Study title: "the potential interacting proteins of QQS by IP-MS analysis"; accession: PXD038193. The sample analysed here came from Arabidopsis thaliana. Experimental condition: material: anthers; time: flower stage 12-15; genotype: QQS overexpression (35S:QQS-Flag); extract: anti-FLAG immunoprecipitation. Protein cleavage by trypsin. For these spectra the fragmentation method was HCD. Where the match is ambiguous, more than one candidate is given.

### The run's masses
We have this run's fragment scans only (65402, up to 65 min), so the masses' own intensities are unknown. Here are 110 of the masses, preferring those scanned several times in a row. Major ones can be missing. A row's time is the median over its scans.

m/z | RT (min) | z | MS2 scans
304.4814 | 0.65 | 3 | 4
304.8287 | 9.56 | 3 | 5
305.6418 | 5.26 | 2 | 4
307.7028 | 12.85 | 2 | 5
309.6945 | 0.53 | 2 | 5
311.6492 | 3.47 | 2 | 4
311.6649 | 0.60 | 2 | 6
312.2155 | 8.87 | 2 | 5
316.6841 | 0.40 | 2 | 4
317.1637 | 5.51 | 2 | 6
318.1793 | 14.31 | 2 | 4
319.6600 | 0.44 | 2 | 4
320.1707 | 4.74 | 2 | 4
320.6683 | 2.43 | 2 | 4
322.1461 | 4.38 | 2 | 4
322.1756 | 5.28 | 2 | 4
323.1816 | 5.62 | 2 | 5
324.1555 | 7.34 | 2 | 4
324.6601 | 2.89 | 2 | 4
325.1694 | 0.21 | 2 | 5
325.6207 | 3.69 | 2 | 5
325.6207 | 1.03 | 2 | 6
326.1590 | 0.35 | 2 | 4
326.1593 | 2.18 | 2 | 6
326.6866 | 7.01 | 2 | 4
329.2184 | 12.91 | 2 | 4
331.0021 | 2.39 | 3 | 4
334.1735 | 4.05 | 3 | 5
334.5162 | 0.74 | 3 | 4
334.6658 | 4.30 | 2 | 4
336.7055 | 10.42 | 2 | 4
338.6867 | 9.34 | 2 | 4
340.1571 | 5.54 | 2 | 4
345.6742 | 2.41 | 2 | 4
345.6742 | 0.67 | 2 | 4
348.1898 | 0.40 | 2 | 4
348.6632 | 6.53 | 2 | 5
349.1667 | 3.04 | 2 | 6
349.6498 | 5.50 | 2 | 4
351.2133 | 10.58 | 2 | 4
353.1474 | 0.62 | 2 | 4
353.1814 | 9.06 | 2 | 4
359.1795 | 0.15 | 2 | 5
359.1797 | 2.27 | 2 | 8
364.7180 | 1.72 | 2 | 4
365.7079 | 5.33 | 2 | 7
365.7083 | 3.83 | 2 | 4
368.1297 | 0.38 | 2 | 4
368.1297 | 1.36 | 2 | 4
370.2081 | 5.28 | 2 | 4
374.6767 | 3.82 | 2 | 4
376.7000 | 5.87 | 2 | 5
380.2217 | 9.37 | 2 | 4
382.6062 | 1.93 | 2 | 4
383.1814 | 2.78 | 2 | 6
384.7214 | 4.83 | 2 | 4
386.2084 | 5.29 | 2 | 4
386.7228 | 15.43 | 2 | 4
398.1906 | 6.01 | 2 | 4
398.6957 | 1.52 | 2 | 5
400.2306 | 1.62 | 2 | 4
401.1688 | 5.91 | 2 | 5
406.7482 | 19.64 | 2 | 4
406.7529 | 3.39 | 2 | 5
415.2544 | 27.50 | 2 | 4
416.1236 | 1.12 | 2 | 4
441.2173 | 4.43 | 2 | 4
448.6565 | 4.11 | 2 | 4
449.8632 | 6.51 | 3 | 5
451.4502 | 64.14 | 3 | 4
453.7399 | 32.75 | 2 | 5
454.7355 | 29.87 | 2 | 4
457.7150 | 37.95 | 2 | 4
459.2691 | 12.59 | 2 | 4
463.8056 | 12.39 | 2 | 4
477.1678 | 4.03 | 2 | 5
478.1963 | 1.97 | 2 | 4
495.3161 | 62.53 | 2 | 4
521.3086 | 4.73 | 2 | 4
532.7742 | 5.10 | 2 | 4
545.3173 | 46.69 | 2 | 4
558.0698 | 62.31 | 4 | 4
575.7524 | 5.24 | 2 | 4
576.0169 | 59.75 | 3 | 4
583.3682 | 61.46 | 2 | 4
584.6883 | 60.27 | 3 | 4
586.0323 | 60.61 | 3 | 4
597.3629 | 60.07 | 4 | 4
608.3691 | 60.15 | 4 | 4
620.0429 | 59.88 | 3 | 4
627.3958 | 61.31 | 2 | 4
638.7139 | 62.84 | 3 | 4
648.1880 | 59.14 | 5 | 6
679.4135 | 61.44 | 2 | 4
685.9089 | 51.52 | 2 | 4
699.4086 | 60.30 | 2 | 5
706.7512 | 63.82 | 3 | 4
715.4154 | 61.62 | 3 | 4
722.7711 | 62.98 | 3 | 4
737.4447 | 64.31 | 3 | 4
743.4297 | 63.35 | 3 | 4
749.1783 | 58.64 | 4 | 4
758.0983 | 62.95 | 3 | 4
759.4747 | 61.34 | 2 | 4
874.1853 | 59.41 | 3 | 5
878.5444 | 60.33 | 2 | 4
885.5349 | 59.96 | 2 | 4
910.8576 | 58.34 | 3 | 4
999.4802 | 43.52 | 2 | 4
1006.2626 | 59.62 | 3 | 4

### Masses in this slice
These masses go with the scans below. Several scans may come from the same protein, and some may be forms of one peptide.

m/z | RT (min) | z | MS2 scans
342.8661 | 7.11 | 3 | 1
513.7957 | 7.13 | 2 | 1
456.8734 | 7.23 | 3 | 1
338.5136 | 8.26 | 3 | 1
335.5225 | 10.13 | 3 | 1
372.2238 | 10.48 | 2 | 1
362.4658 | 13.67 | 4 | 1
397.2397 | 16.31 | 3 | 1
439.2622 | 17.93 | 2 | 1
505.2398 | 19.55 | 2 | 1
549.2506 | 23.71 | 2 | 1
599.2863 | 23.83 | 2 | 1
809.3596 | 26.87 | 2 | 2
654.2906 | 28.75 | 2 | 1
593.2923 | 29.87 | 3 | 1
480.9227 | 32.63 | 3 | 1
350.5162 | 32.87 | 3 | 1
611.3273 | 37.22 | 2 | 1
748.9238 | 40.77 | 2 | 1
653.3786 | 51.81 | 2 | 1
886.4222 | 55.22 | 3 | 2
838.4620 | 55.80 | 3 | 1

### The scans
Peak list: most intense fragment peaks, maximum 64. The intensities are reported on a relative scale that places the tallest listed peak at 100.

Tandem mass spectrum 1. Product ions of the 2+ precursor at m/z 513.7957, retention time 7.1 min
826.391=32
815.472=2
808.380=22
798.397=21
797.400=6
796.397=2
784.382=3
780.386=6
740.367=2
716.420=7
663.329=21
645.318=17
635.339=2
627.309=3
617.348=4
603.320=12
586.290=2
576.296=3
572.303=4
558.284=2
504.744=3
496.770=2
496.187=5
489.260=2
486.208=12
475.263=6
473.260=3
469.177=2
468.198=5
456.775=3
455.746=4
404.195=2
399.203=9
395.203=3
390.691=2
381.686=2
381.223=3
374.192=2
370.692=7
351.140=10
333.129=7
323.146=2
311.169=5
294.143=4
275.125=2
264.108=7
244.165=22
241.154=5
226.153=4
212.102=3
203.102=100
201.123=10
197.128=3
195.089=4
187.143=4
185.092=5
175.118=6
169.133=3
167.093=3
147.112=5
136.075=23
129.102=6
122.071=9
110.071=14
Top hit: NPVVVHHPK
Assignment confidence: fairly high
Other candidates: -
Peak assignments: 244.165 y2+, 110.071 imm. H, 716.420 y6+, 129.102 y1-H2O+, 311.169 b3+, 147.112 y1+, 617.348 y5+, 226.153 y2-H2O+, 294.143 b3-NH3+, 212.102 b2+, 456.775 y8++, 381.223 y3+

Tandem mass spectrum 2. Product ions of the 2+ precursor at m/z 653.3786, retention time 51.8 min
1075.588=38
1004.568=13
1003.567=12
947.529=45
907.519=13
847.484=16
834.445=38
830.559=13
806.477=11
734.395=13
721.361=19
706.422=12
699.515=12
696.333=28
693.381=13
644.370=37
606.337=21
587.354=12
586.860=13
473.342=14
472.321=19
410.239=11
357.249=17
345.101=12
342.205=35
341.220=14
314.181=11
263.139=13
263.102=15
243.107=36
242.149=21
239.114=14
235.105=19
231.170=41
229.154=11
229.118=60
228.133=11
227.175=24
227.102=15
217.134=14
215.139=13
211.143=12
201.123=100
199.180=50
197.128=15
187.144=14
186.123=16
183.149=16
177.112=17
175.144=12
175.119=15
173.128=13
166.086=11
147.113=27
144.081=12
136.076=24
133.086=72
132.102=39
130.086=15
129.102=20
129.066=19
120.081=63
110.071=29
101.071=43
Top hit: DIIQNHLLQVL
Assignment confidence: high
Other candidates: -
Peak assignments: 201.123 a2+, 229.118 b2+, 947.529 b8+, 101.071 imm. Q, 231.170 y2+, 132.102 y1+, 834.445 b7+, 1075.588 b9+, 644.370 prec-H2O++, 342.205 b3+, 110.071 imm. H, 721.361 b6+, 341.220 y3-H2O+, 587.354 y10-NH3++, 410.239 y7-NH3++

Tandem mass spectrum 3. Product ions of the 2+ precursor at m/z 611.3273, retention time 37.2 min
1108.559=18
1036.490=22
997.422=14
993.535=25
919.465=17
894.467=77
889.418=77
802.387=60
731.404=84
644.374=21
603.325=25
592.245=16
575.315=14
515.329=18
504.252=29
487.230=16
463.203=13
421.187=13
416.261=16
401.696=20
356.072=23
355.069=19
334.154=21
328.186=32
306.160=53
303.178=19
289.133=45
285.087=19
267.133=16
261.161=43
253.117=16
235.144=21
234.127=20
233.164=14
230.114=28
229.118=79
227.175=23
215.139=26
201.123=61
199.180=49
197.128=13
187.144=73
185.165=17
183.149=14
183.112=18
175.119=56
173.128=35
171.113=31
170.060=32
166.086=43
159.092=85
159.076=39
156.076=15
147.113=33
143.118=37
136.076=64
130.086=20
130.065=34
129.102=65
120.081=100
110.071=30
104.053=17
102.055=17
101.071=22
Top hit: LDVYSEVLQR
Assignment confidence: high
Other candidates: -
Peak assignments: 731.404 y6+, 229.118 b2+, 894.467 y7+, 136.076 imm. Y, 201.123 a2+, 175.119 y1+, 328.186 b3+, 993.535 y8+, 101.071 imm. Q, 644.374 y5+, 303.178 y2+, 515.329 y4+, 1108.559 y9+, 102.055 imm. E, 416.261 y3+
Another precursor seems to contribute: WFSPLEC(cam)GAR (2+, m/z 611.79): 334.154 b2+, 421.187 b3+, 802.387 y7+, 889.418 y8+, 1036.490 y9+

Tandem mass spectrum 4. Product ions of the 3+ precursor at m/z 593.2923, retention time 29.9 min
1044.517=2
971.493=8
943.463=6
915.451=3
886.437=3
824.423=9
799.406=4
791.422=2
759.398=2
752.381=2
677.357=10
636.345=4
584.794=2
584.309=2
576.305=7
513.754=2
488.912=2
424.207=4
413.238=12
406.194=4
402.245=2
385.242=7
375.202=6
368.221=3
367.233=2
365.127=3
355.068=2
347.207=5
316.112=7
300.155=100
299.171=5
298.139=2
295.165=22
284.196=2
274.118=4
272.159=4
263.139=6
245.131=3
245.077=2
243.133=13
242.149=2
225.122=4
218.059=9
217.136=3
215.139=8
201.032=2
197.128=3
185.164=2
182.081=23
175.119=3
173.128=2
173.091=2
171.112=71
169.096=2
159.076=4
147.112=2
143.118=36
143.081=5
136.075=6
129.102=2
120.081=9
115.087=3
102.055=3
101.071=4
Top hit: none found

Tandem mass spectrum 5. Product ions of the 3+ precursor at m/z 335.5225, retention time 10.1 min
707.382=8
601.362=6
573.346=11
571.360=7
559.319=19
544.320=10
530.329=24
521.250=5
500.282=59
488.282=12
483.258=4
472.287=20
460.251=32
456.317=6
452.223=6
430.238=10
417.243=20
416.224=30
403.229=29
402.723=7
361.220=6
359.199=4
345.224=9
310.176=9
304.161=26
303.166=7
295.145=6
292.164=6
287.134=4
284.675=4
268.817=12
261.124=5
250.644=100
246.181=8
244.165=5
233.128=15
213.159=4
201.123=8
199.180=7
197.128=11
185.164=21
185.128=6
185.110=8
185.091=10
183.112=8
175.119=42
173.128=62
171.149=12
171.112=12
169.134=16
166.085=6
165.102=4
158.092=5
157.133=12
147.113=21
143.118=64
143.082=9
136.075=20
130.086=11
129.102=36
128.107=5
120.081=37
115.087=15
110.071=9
Top hit: SIPYKPGSR
Assignment confidence: high
Other candidates: -
Peak assignments: 173.128 a2+, 175.119 y1+, 416.224 y4+, 136.075 imm. Y, 268.817 y7+++, 544.320 y5+, 183.112 b2-H2O+, 201.123 b2+, 707.382 y6+, 402.723 y7++, 158.092 y1-NH3+

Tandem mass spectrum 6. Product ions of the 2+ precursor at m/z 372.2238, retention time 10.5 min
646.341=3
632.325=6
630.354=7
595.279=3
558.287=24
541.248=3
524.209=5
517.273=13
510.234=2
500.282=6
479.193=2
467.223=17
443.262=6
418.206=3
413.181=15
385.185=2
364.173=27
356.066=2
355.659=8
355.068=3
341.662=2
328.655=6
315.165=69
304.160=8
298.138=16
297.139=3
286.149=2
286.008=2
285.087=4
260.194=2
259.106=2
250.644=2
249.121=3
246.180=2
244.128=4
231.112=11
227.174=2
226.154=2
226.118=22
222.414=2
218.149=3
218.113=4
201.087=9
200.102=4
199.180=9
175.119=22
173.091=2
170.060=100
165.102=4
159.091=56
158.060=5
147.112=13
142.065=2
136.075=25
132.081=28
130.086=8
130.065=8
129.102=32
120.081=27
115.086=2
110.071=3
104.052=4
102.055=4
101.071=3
Top hit: LLVGEGR
Assignment confidence: low
Other candidates: LLPASSR (very low)
Peak assignments (top candidate): 175.119 y1+, 517.273 y5+, 199.180 a2+, 630.354 y6+, 102.055 imm. E, 418.206 y4+, 227.174 b2+

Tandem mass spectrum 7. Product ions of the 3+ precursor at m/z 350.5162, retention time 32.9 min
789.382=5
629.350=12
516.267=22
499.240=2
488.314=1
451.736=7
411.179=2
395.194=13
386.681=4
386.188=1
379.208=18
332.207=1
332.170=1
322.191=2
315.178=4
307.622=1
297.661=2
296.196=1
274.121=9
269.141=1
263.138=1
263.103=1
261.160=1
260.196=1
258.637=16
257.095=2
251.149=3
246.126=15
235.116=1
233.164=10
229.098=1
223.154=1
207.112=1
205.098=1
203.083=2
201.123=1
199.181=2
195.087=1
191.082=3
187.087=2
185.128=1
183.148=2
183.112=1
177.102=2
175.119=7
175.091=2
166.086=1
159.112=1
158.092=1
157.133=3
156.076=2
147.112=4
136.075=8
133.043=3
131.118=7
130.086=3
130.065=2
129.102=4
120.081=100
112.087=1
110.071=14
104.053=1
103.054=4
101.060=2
Top hit: FLC(cam)LHGFR
Assignment confidence: high
Other candidates: -
Peak assignments: 120.081 imm. F, 516.267 y4+, 379.208 y3+, 258.637 y4++, 246.126 int LC(cam)-CO, 110.071 imm. H, 395.194 y6++, 629.350 y5+, 233.164 a2+, 274.121 int LC(cam), 175.119 y1+, 451.736 y7++, 789.382 y6+, 386.681 y6-NH3++, 315.178 y5++, 133.043 imm. C(cam), 251.149 int LH, 411.179 int C(cam)LH, 322.191 y2+, 499.240 y4-NH3+, 177.102 int GF-CO, 223.154 int LH-CO, 158.092 y1-NH3+, 261.160 b2+, 112.087 imm. R-NH3, 205.098 int GF, 195.087 int HG

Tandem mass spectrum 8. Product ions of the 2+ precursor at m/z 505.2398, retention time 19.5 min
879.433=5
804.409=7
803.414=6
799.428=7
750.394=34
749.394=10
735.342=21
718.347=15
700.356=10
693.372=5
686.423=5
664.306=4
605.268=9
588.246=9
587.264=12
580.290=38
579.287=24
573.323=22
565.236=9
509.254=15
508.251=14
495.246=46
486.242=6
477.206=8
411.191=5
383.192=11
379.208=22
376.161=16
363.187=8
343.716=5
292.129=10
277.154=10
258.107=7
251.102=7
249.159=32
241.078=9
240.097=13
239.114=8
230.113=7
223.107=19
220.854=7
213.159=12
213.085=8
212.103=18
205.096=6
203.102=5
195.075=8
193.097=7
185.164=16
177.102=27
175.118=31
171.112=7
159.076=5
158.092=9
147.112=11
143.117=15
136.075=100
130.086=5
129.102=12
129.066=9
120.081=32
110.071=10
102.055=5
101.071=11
Top hit: AGYLQTHGY
Assignment confidence: fairly high
Other candidates: -
Peak assignments: 136.075 imm. Y, 376.161 y3+, 718.347 y6+, 101.071 a2+, 110.071 imm. H, 292.129 b3+, 129.066 b2+, 605.268 y5+, 588.246 y5-NH3+, 477.206 y4+

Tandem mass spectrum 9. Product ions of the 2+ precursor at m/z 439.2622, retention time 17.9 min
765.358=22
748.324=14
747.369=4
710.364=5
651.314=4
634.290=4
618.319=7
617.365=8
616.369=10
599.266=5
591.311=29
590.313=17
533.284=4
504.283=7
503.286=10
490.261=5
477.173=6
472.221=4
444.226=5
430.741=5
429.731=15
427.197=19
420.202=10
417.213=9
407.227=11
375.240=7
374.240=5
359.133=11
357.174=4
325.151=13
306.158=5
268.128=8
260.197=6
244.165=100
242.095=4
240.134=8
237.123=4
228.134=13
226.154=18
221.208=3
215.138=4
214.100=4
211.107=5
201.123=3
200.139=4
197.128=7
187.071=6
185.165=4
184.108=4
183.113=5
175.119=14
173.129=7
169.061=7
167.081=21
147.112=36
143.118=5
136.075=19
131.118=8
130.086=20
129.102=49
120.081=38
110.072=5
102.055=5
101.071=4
Top hit: KFVENLK
Assignment confidence: medium
Other candidates: KDFINLK (very low)
Peak assignments (top candidate): 129.102 y1-H2O+, 120.081 imm. F, 147.112 y1+, 130.086 y1-NH3+, 503.286 y4+, 375.240 b3+, 504.283 b4+, 618.319 b5+, 260.197 y2+, 102.055 imm. E, 430.741 prec-NH3++, 374.240 y3+

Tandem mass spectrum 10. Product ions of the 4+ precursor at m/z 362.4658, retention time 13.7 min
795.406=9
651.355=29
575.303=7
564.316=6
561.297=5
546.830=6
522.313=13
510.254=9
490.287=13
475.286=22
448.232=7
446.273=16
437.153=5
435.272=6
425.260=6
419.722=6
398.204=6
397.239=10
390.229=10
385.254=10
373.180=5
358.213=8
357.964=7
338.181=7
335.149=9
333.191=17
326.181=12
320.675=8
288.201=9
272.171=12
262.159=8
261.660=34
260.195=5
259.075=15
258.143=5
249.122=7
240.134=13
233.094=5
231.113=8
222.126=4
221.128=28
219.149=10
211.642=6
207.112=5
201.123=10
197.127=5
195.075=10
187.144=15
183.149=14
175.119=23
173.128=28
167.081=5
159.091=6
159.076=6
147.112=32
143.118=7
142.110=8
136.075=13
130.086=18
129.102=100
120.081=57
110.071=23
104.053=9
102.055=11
Top hit: EKPISLKPEHIR
Assignment confidence: fairly high
Other candidates: EKPISLKEPHIR (very low)
Peak assignments (top candidate): 651.355 y5+, 175.119 y1+, 110.071 imm. H, 490.287 y8++, 240.134 b2-H2O+, 326.181 y5++, 102.055 a1+, 397.239 y10+++, 390.229 y6++, 288.201 y2+, 358.213 prec-NH3++++, 357.964 prec-H2O++++, 546.830 y9++, 425.260 y3+, 258.143 b2+

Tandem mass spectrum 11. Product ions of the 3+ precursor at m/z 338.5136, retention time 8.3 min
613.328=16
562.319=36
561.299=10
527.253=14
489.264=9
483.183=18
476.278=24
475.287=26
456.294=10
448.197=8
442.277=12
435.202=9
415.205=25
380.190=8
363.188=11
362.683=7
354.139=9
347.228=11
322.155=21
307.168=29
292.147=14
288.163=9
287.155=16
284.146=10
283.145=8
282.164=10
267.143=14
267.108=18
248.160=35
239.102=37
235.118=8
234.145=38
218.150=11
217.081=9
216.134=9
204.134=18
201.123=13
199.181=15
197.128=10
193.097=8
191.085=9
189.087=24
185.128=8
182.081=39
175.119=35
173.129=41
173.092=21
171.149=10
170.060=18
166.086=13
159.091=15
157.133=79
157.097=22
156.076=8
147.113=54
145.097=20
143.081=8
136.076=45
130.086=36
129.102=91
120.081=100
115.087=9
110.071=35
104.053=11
Top hit: AISEHEISK
Assignment confidence: high
Other candidates: -
Peak assignments: 129.102 y1-H2O+, 157.133 a2+, 147.113 y1+, 234.145 y2+, 130.086 y1-NH3+, 110.071 imm. H, 307.168 y5++, 415.205 y7++, 483.183 int SEHE, 613.328 y5+, 347.228 y3+, 354.139 int SEH, 216.134 y2-H2O+, 185.128 b2+, 380.190 int HEI, 362.683 y6-H2O++

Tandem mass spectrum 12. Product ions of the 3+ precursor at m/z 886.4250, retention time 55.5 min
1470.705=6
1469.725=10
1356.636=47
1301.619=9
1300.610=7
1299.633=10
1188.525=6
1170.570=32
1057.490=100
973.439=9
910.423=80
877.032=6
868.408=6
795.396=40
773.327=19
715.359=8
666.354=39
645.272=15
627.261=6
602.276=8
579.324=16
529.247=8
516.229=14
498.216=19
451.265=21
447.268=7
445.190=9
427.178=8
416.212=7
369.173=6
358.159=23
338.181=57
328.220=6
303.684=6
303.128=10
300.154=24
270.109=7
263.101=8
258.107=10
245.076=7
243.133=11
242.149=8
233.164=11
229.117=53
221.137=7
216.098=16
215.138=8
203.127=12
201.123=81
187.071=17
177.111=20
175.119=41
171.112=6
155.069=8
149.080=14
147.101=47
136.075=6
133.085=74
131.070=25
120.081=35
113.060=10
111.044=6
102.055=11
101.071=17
Top hit: DLESAEQLSSQIGELFDESQIYR
Assignment confidence: high
Other candidates: -
Peak assignments: 1057.490 y8+, 201.123 a2+, 910.423 y7+, 338.181 y2+, 229.117 b2+, 1356.636 y11+, 175.119 y1+, 795.396 y6+, 666.354 y5+, 120.081 imm. F, 1170.570 y9+, 300.154 int IGE, 358.159 b3+, 451.265 y3+, 773.327 b7+, 498.216 b5-H2O+, 187.071 int GE, 101.071 imm. Q, 579.324 y4+, 216.098 int SQ, 645.272 b6+, 516.229 b5+, 243.133 int LE, 102.055 imm. E, 303.128 int SSQ, 1469.725 y12+, 258.107 int EQ, 973.439 b9+, 445.190 b4+, 1301.619 b12+, 263.101 int FD, 529.247 y8++, 215.138 int LE-CO, 242.149 int QL, 427.178 b4-H2O+, 245.076 int DE, 416.212 int QLSS, 868.408 b8-H2O+, 1188.525 b11+, 171.112 int IG, 136.075 imm. Y, 627.261 b6-H2O+

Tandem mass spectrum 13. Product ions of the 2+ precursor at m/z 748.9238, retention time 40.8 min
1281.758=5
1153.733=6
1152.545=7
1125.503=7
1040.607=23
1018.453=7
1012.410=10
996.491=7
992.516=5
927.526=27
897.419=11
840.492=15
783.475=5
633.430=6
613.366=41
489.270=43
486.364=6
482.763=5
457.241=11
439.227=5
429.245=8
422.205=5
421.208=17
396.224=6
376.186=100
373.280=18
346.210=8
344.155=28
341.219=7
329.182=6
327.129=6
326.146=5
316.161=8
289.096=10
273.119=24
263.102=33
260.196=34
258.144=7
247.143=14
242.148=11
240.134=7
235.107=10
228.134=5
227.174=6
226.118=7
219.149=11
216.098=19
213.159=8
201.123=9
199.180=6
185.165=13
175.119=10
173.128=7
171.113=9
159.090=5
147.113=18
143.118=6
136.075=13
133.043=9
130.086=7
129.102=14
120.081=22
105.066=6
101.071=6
Top hit: SQGAILSGGLPGLQAK
Assignment confidence: high
Other candidates: -
Peak assignments: 613.366 y6+, 344.155 b4+, 927.526 y10+, 273.119 b3+, 1040.607 y11+, 216.098 b2+, 147.113 y1+, 840.492 y9+, 129.102 y1-H2O+, 242.148 int GAI, 457.241 b5+, 201.123 y2-NH3+, 316.161 a4+, 346.210 y3+, 429.245 a5+, 258.144 int LSG, 240.134 int LSG-H2O, 130.086 y1-NH3+, 101.071 imm. Q, 396.224 int PGLQ, 327.129 b4-NH3+, 329.182 y3-NH3+, 1281.758 y14+, 326.146 b4-H2O+, 439.227 b5-H2O+, 228.134 int GGL, 783.475 y8+

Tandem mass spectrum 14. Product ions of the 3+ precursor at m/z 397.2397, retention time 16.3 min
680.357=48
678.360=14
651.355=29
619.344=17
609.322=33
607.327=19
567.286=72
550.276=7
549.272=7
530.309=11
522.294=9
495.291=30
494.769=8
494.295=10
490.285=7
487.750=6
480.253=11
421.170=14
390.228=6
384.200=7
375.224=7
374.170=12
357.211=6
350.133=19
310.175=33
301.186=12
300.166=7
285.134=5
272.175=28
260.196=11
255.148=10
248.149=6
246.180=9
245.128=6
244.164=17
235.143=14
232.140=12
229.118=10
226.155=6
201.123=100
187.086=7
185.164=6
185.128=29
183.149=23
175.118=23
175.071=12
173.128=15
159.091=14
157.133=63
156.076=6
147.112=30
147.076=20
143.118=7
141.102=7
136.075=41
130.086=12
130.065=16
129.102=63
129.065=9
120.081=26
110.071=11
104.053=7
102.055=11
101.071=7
Top hit: PISLKPEHIR
Assignment confidence: low
Other candidates: -
Peak assignments: 651.355 y5+, 175.118 y1+, 183.149 a2+, 110.071 imm. H, 102.055 imm. E, 490.285 y8++, 390.228 y6++

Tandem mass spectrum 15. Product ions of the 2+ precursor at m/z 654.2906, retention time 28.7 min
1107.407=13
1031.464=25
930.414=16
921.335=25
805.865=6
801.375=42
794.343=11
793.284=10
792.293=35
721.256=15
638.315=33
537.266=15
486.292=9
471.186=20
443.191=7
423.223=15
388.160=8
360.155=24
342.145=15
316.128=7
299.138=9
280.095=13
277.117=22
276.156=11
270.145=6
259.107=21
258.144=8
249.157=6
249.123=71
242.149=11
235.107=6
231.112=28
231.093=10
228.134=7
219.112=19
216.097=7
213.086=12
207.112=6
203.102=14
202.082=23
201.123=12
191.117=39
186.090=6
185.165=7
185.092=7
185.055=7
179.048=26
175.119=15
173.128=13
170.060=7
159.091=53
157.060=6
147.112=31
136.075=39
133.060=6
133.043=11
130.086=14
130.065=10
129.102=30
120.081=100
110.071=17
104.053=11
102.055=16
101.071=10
Top hit: EFTEYTNFEK
Assignment confidence: high
Other candidates: -
Peak assignments: 120.081 imm. F, 249.123 a2+, 801.375 y6+, 136.075 imm. Y, 638.315 y5+, 147.112 y1+, 129.102 y1-H2O+, 1031.464 y8+, 360.155 b3-H2O+, 277.117 b2+, 259.107 b2-H2O+, 930.414 y7+, 102.055 a1+, 423.223 y3+, 537.266 y4+, 130.086 y1-NH3+, 276.156 y2+, 258.144 y2-H2O+, 216.097 int TN

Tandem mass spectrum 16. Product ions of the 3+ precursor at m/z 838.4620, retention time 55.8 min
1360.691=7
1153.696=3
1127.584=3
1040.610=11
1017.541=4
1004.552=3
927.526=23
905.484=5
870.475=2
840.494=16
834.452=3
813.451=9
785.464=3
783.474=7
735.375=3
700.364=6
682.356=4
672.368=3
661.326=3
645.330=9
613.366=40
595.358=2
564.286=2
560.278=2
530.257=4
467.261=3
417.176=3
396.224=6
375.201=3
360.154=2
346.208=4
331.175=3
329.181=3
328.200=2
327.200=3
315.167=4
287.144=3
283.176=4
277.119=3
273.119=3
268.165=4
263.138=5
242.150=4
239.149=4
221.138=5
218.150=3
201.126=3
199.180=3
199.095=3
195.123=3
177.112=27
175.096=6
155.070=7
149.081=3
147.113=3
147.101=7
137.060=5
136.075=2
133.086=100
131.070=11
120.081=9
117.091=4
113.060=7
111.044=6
Against scan 13, this peptide measures about 1016.53 Da heavier. Shared peaks include that scan's y1+, y3+, y6+, y8+, y9+, y10+ and y11+. Moved by the same mass: scan 13's b4+ to 1360.691 (b14+ here).
Top hit: LGPFDGLIGFSQGAILSGGLPGLQAK
Assignment confidence: high
Other candidates: -
Peak assignments: 613.366 y6+, 927.526 y10+, 840.494 y9+, 1040.610 y11+, 120.081 imm. F, 813.451 b8+, 1360.691 b14+, 783.474 y8+, 396.224 int PGLQ, 700.364 b7+, 242.150 int GAI, 346.208 y3+, 530.257 b5+, 268.165 b3+, 1017.541 b10+, 682.356 b7-H2O+, 315.167 int LSGG, 467.261 int PGLQA, 273.119 int SQG, 672.368 a7+, 417.176 int GPFD, 147.113 y1+, 218.150 y2+, 201.126 y2-NH3+, 1153.696 y12+, 329.181 y3-NH3+, 360.154 int PFD, 870.475 b9+, 328.200 y3-H2O+

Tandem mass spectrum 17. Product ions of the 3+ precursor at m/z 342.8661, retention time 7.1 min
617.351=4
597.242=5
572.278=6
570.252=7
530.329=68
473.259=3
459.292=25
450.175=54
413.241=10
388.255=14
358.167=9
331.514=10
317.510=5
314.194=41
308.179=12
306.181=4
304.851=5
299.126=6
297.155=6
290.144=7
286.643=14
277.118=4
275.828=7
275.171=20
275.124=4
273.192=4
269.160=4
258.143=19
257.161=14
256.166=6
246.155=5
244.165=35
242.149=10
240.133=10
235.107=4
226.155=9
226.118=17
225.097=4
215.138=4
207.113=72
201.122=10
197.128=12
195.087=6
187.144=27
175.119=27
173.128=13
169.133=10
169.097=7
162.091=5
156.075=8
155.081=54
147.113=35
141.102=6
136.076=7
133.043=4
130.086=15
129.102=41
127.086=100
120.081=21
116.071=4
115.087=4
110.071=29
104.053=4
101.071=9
The same neutral mass as scan 1, at another charge and at about the same time. Shared peaks include scan 1's y1+, y2+ and y5+.
Top hit: NPVVVHHPK
Assignment confidence: low
Other candidates: -
Peak assignments: 129.102 y1-H2O+, 147.113 y1+, 244.165 y2+, 110.071 imm. H, 130.086 y1-NH3+, 226.155 y2-H2O+, 304.851 y8+++, 617.351 y5+

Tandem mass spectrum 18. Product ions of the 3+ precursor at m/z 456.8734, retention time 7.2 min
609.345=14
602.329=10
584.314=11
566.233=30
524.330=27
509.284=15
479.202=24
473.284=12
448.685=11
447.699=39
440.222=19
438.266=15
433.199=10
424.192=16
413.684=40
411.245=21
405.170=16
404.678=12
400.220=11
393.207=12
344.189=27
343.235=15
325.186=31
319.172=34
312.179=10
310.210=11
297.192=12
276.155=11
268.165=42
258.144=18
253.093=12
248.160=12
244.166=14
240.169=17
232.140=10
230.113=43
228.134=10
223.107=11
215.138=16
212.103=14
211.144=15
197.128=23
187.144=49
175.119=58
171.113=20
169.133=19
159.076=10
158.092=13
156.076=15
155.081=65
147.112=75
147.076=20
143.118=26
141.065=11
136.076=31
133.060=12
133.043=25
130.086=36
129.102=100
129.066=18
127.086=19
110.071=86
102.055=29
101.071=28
Top hit: TIKDESESC(cam)GSR
Assignment confidence: high
Other candidates: -
Peak assignments: 175.119 y1+, 187.144 a2+, 319.172 y3+, 566.233 y5+, 102.055 imm. E, 133.043 imm. C(cam), 479.202 y4+, 197.128 b2-H2O+, 215.138 b2+, 343.235 b3+, 158.092 y1-NH3+

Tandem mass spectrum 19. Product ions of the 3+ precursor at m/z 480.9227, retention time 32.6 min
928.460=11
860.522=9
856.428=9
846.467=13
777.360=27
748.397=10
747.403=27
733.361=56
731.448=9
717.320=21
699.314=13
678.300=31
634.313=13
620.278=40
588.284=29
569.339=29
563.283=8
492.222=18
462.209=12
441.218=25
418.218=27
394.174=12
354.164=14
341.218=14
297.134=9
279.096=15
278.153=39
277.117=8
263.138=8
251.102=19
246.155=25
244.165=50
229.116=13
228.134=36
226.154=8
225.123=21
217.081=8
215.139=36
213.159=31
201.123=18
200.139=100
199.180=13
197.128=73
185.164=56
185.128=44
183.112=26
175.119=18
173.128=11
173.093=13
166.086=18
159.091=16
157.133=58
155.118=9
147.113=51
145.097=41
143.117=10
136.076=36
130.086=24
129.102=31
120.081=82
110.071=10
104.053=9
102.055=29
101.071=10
Top hit: TANLLMDEHGLVK
Assignment confidence: fairly high
Other candidates: -
Peak assignments: 147.113 y1+, 145.097 a2+, 129.102 y1-H2O+, 102.055 imm. E, 130.086 y1-NH3+, 173.093 b2+, 928.460 y8+, 110.071 imm. H, 104.053 imm. M

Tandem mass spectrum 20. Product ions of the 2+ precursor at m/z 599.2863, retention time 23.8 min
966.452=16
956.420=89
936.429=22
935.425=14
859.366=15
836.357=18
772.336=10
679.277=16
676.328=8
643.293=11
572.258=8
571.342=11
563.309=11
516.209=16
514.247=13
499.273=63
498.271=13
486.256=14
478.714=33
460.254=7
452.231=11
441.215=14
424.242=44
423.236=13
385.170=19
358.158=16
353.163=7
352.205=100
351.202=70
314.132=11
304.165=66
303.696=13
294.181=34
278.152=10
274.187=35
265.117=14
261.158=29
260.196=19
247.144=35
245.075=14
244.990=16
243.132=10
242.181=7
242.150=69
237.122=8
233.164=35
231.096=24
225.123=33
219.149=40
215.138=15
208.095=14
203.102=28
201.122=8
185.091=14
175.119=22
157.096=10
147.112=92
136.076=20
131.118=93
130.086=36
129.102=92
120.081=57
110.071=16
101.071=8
Top hit: LQPSEAMYMK
Assignment confidence: high
Other candidates: -
Peak assignments: 129.102 y1-H2O+, 147.112 y1+, 956.420 y8+, 242.150 b2+, 130.086 y1-NH3+, 225.123 b2-NH3+, 478.714 y8++, 136.076 imm. Y, 385.170 int PSEA, 679.277 int PSEAMY, 516.209 int PSEAM, 859.366 y7+, 441.215 y3+, 643.293 y5+, 314.132 int PSE, 772.336 y6+, 278.152 y2+, 101.071 imm. Q, 572.258 y4+

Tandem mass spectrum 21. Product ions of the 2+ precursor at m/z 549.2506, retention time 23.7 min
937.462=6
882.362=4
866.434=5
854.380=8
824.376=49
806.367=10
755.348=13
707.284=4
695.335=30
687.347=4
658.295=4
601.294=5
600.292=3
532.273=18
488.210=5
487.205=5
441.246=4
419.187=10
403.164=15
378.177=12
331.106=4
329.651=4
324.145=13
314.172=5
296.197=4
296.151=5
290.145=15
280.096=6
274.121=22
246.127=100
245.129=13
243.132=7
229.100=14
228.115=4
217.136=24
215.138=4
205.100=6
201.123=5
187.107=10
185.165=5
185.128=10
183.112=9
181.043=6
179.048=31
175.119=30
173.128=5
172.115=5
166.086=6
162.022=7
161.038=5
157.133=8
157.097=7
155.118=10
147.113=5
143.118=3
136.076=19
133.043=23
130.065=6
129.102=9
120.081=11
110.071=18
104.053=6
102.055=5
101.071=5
Top hit: C(cam)LEYLEDR
Assignment confidence: high
Other candidates: -
Peak assignments: 246.127 a2+, 824.376 y6+, 175.119 y1+, 695.335 y5+, 133.043 a1+, 274.121 b2+, 136.076 imm. Y, 532.273 y4+, 290.145 y2+, 403.164 b3+, 419.187 y3+, 806.367 y6-H2O+, 243.132 int LE, 937.462 y7+, 102.055 imm. E, 215.138 int LE-CO

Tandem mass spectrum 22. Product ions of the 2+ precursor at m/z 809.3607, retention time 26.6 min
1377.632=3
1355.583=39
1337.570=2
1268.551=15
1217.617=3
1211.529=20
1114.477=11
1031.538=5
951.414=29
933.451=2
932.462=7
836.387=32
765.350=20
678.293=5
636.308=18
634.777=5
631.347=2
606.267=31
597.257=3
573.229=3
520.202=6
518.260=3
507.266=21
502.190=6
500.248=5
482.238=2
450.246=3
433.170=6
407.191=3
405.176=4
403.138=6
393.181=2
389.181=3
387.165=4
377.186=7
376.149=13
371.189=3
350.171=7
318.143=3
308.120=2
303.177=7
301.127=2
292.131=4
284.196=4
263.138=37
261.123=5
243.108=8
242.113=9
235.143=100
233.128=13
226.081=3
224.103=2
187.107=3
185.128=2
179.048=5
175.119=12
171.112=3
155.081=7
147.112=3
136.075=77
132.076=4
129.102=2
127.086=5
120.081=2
Top hit: YVSGPYDAEEGFQR
Assignment confidence: high
Other candidates: -
Peak assignments: 235.143 a2+, 136.075 imm. Y, 1355.583 y12+, 263.138 b2+, 836.387 y7+, 606.267 y10++, 951.414 y8+, 507.266 y4+, 1211.529 y10+, 765.350 y6+, 636.308 y5+, 1268.551 y11+, 233.128 int PY-CO, 376.149 int PYD, 175.119 y1+, 1114.477 y9+, 242.113 int SGP, 350.171 b3+, 303.177 y2+, 155.081 int GP, 433.170 int GPYD, 634.777 y11++, 261.123 int PY, 678.293 y12++, 127.086 int GP-CO, 405.176 int SGPY, 597.257 y10-H2O++, 450.246 y3+, 187.107 int VS, 318.143 int GPY, 389.181 b4-H2O+, 407.191 b4+, 1337.570 y12-H2O+, 224.103 int SGP-H2O, 120.081 imm. F

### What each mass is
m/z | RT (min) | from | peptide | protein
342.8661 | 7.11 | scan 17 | NPVVVHHPK (uncertain) | Serine hydrolase domain-containing protein (A0A5S9XVT5), if the peptide is right
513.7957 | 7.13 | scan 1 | NPVVVHHPK | Serine hydrolase domain-containing protein (A0A5S9XVT5)
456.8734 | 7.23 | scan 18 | TIKDESESC(cam)GSR | STY8
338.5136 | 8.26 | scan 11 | AISEHEISK | G6PD6
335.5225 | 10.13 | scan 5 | SIPYKPGSR | G6PD6
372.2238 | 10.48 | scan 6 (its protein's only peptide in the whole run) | LLVGEGR (only a guess) | tRNA(adenine(34)) deaminase (A0A7G2E7H7), if the peptide is right (rests on one peptide)
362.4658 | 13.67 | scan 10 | EKPISLKPEHIR | G6PD6 (or a close relative)
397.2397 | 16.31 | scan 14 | PISLKPEHIR (only a guess) | G6PD6 (or a close relative), if the peptide is right
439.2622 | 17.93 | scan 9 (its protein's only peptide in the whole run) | KFVENLK (uncertain) | ARI12, if the peptide is right (rests on one peptide)
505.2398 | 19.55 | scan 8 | AGYLQTHGY | G6PD6
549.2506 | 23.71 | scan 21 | C(cam)LEYLEDR | Serine hydrolase domain-containing protein (A0A5S9XVT5)
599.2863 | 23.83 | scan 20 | LQPSEAMYMK | G6PD6 (or a close relative)
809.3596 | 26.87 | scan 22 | YVSGPYDAEEGFQR | G6PD6
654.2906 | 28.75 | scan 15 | EFTEYTNFEK | Serine hydrolase domain-containing protein (A0A5S9XVT5)
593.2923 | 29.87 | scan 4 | unknown | -
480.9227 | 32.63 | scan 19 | TANLLMDEHGLVK | STY8
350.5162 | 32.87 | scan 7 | FLC(cam)LHGFR | Serine hydrolase domain-containing protein (A0A5S9XVT5)
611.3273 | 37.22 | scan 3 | LDVYSEVLQR | STY8
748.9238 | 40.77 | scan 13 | SQGAILSGGLPGLQAK | Serine hydrolase domain-containing protein (A0A5S9XVT5)
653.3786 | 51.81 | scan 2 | DIIQNHLLQVL | G6PD6 (or a close relative)
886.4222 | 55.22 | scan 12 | DLESAEQLSSQIGELFDESQIYR | G6PD6
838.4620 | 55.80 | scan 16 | LGPFDGLIGFSQGAILSGGLPGLQAK | Serine hydrolase domain-containing protein (A0A5S9XVT5)

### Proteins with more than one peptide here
- Scans 1, 7, 13, 15, 16 and 21: 6 peptides of Serine hydrolase domain-containing protein (C24_LOCUS19078, A0A5S9XVT5). These scans cover residues 14-21, 76-93, 97-122 and 184-192 of its 234 residues. Scan 17 may belong here too.
- Scans 2, 5, 8, 10, 11, 12, 20 and 22: 8 peptides of Glucose-6-phosphate 1-dehydrogenase 6, cytoplasmic (G6PD6, Q9FJI5). These scans cover residues 110-123, 127-135, 187-209, 269-279, 285-296, 395-404, 480-488 and 500-508 of its 515 residues. 3 of the peptides could also come from a close relative. Scan 14 may belong here too.
- Scans 3, 18 and 19: 3 peptides of Serine/threonine-protein kinase STY8 (STY8, O22558). These scans cover residues 2-13, 31-40 and 410-422 of its 546 residues.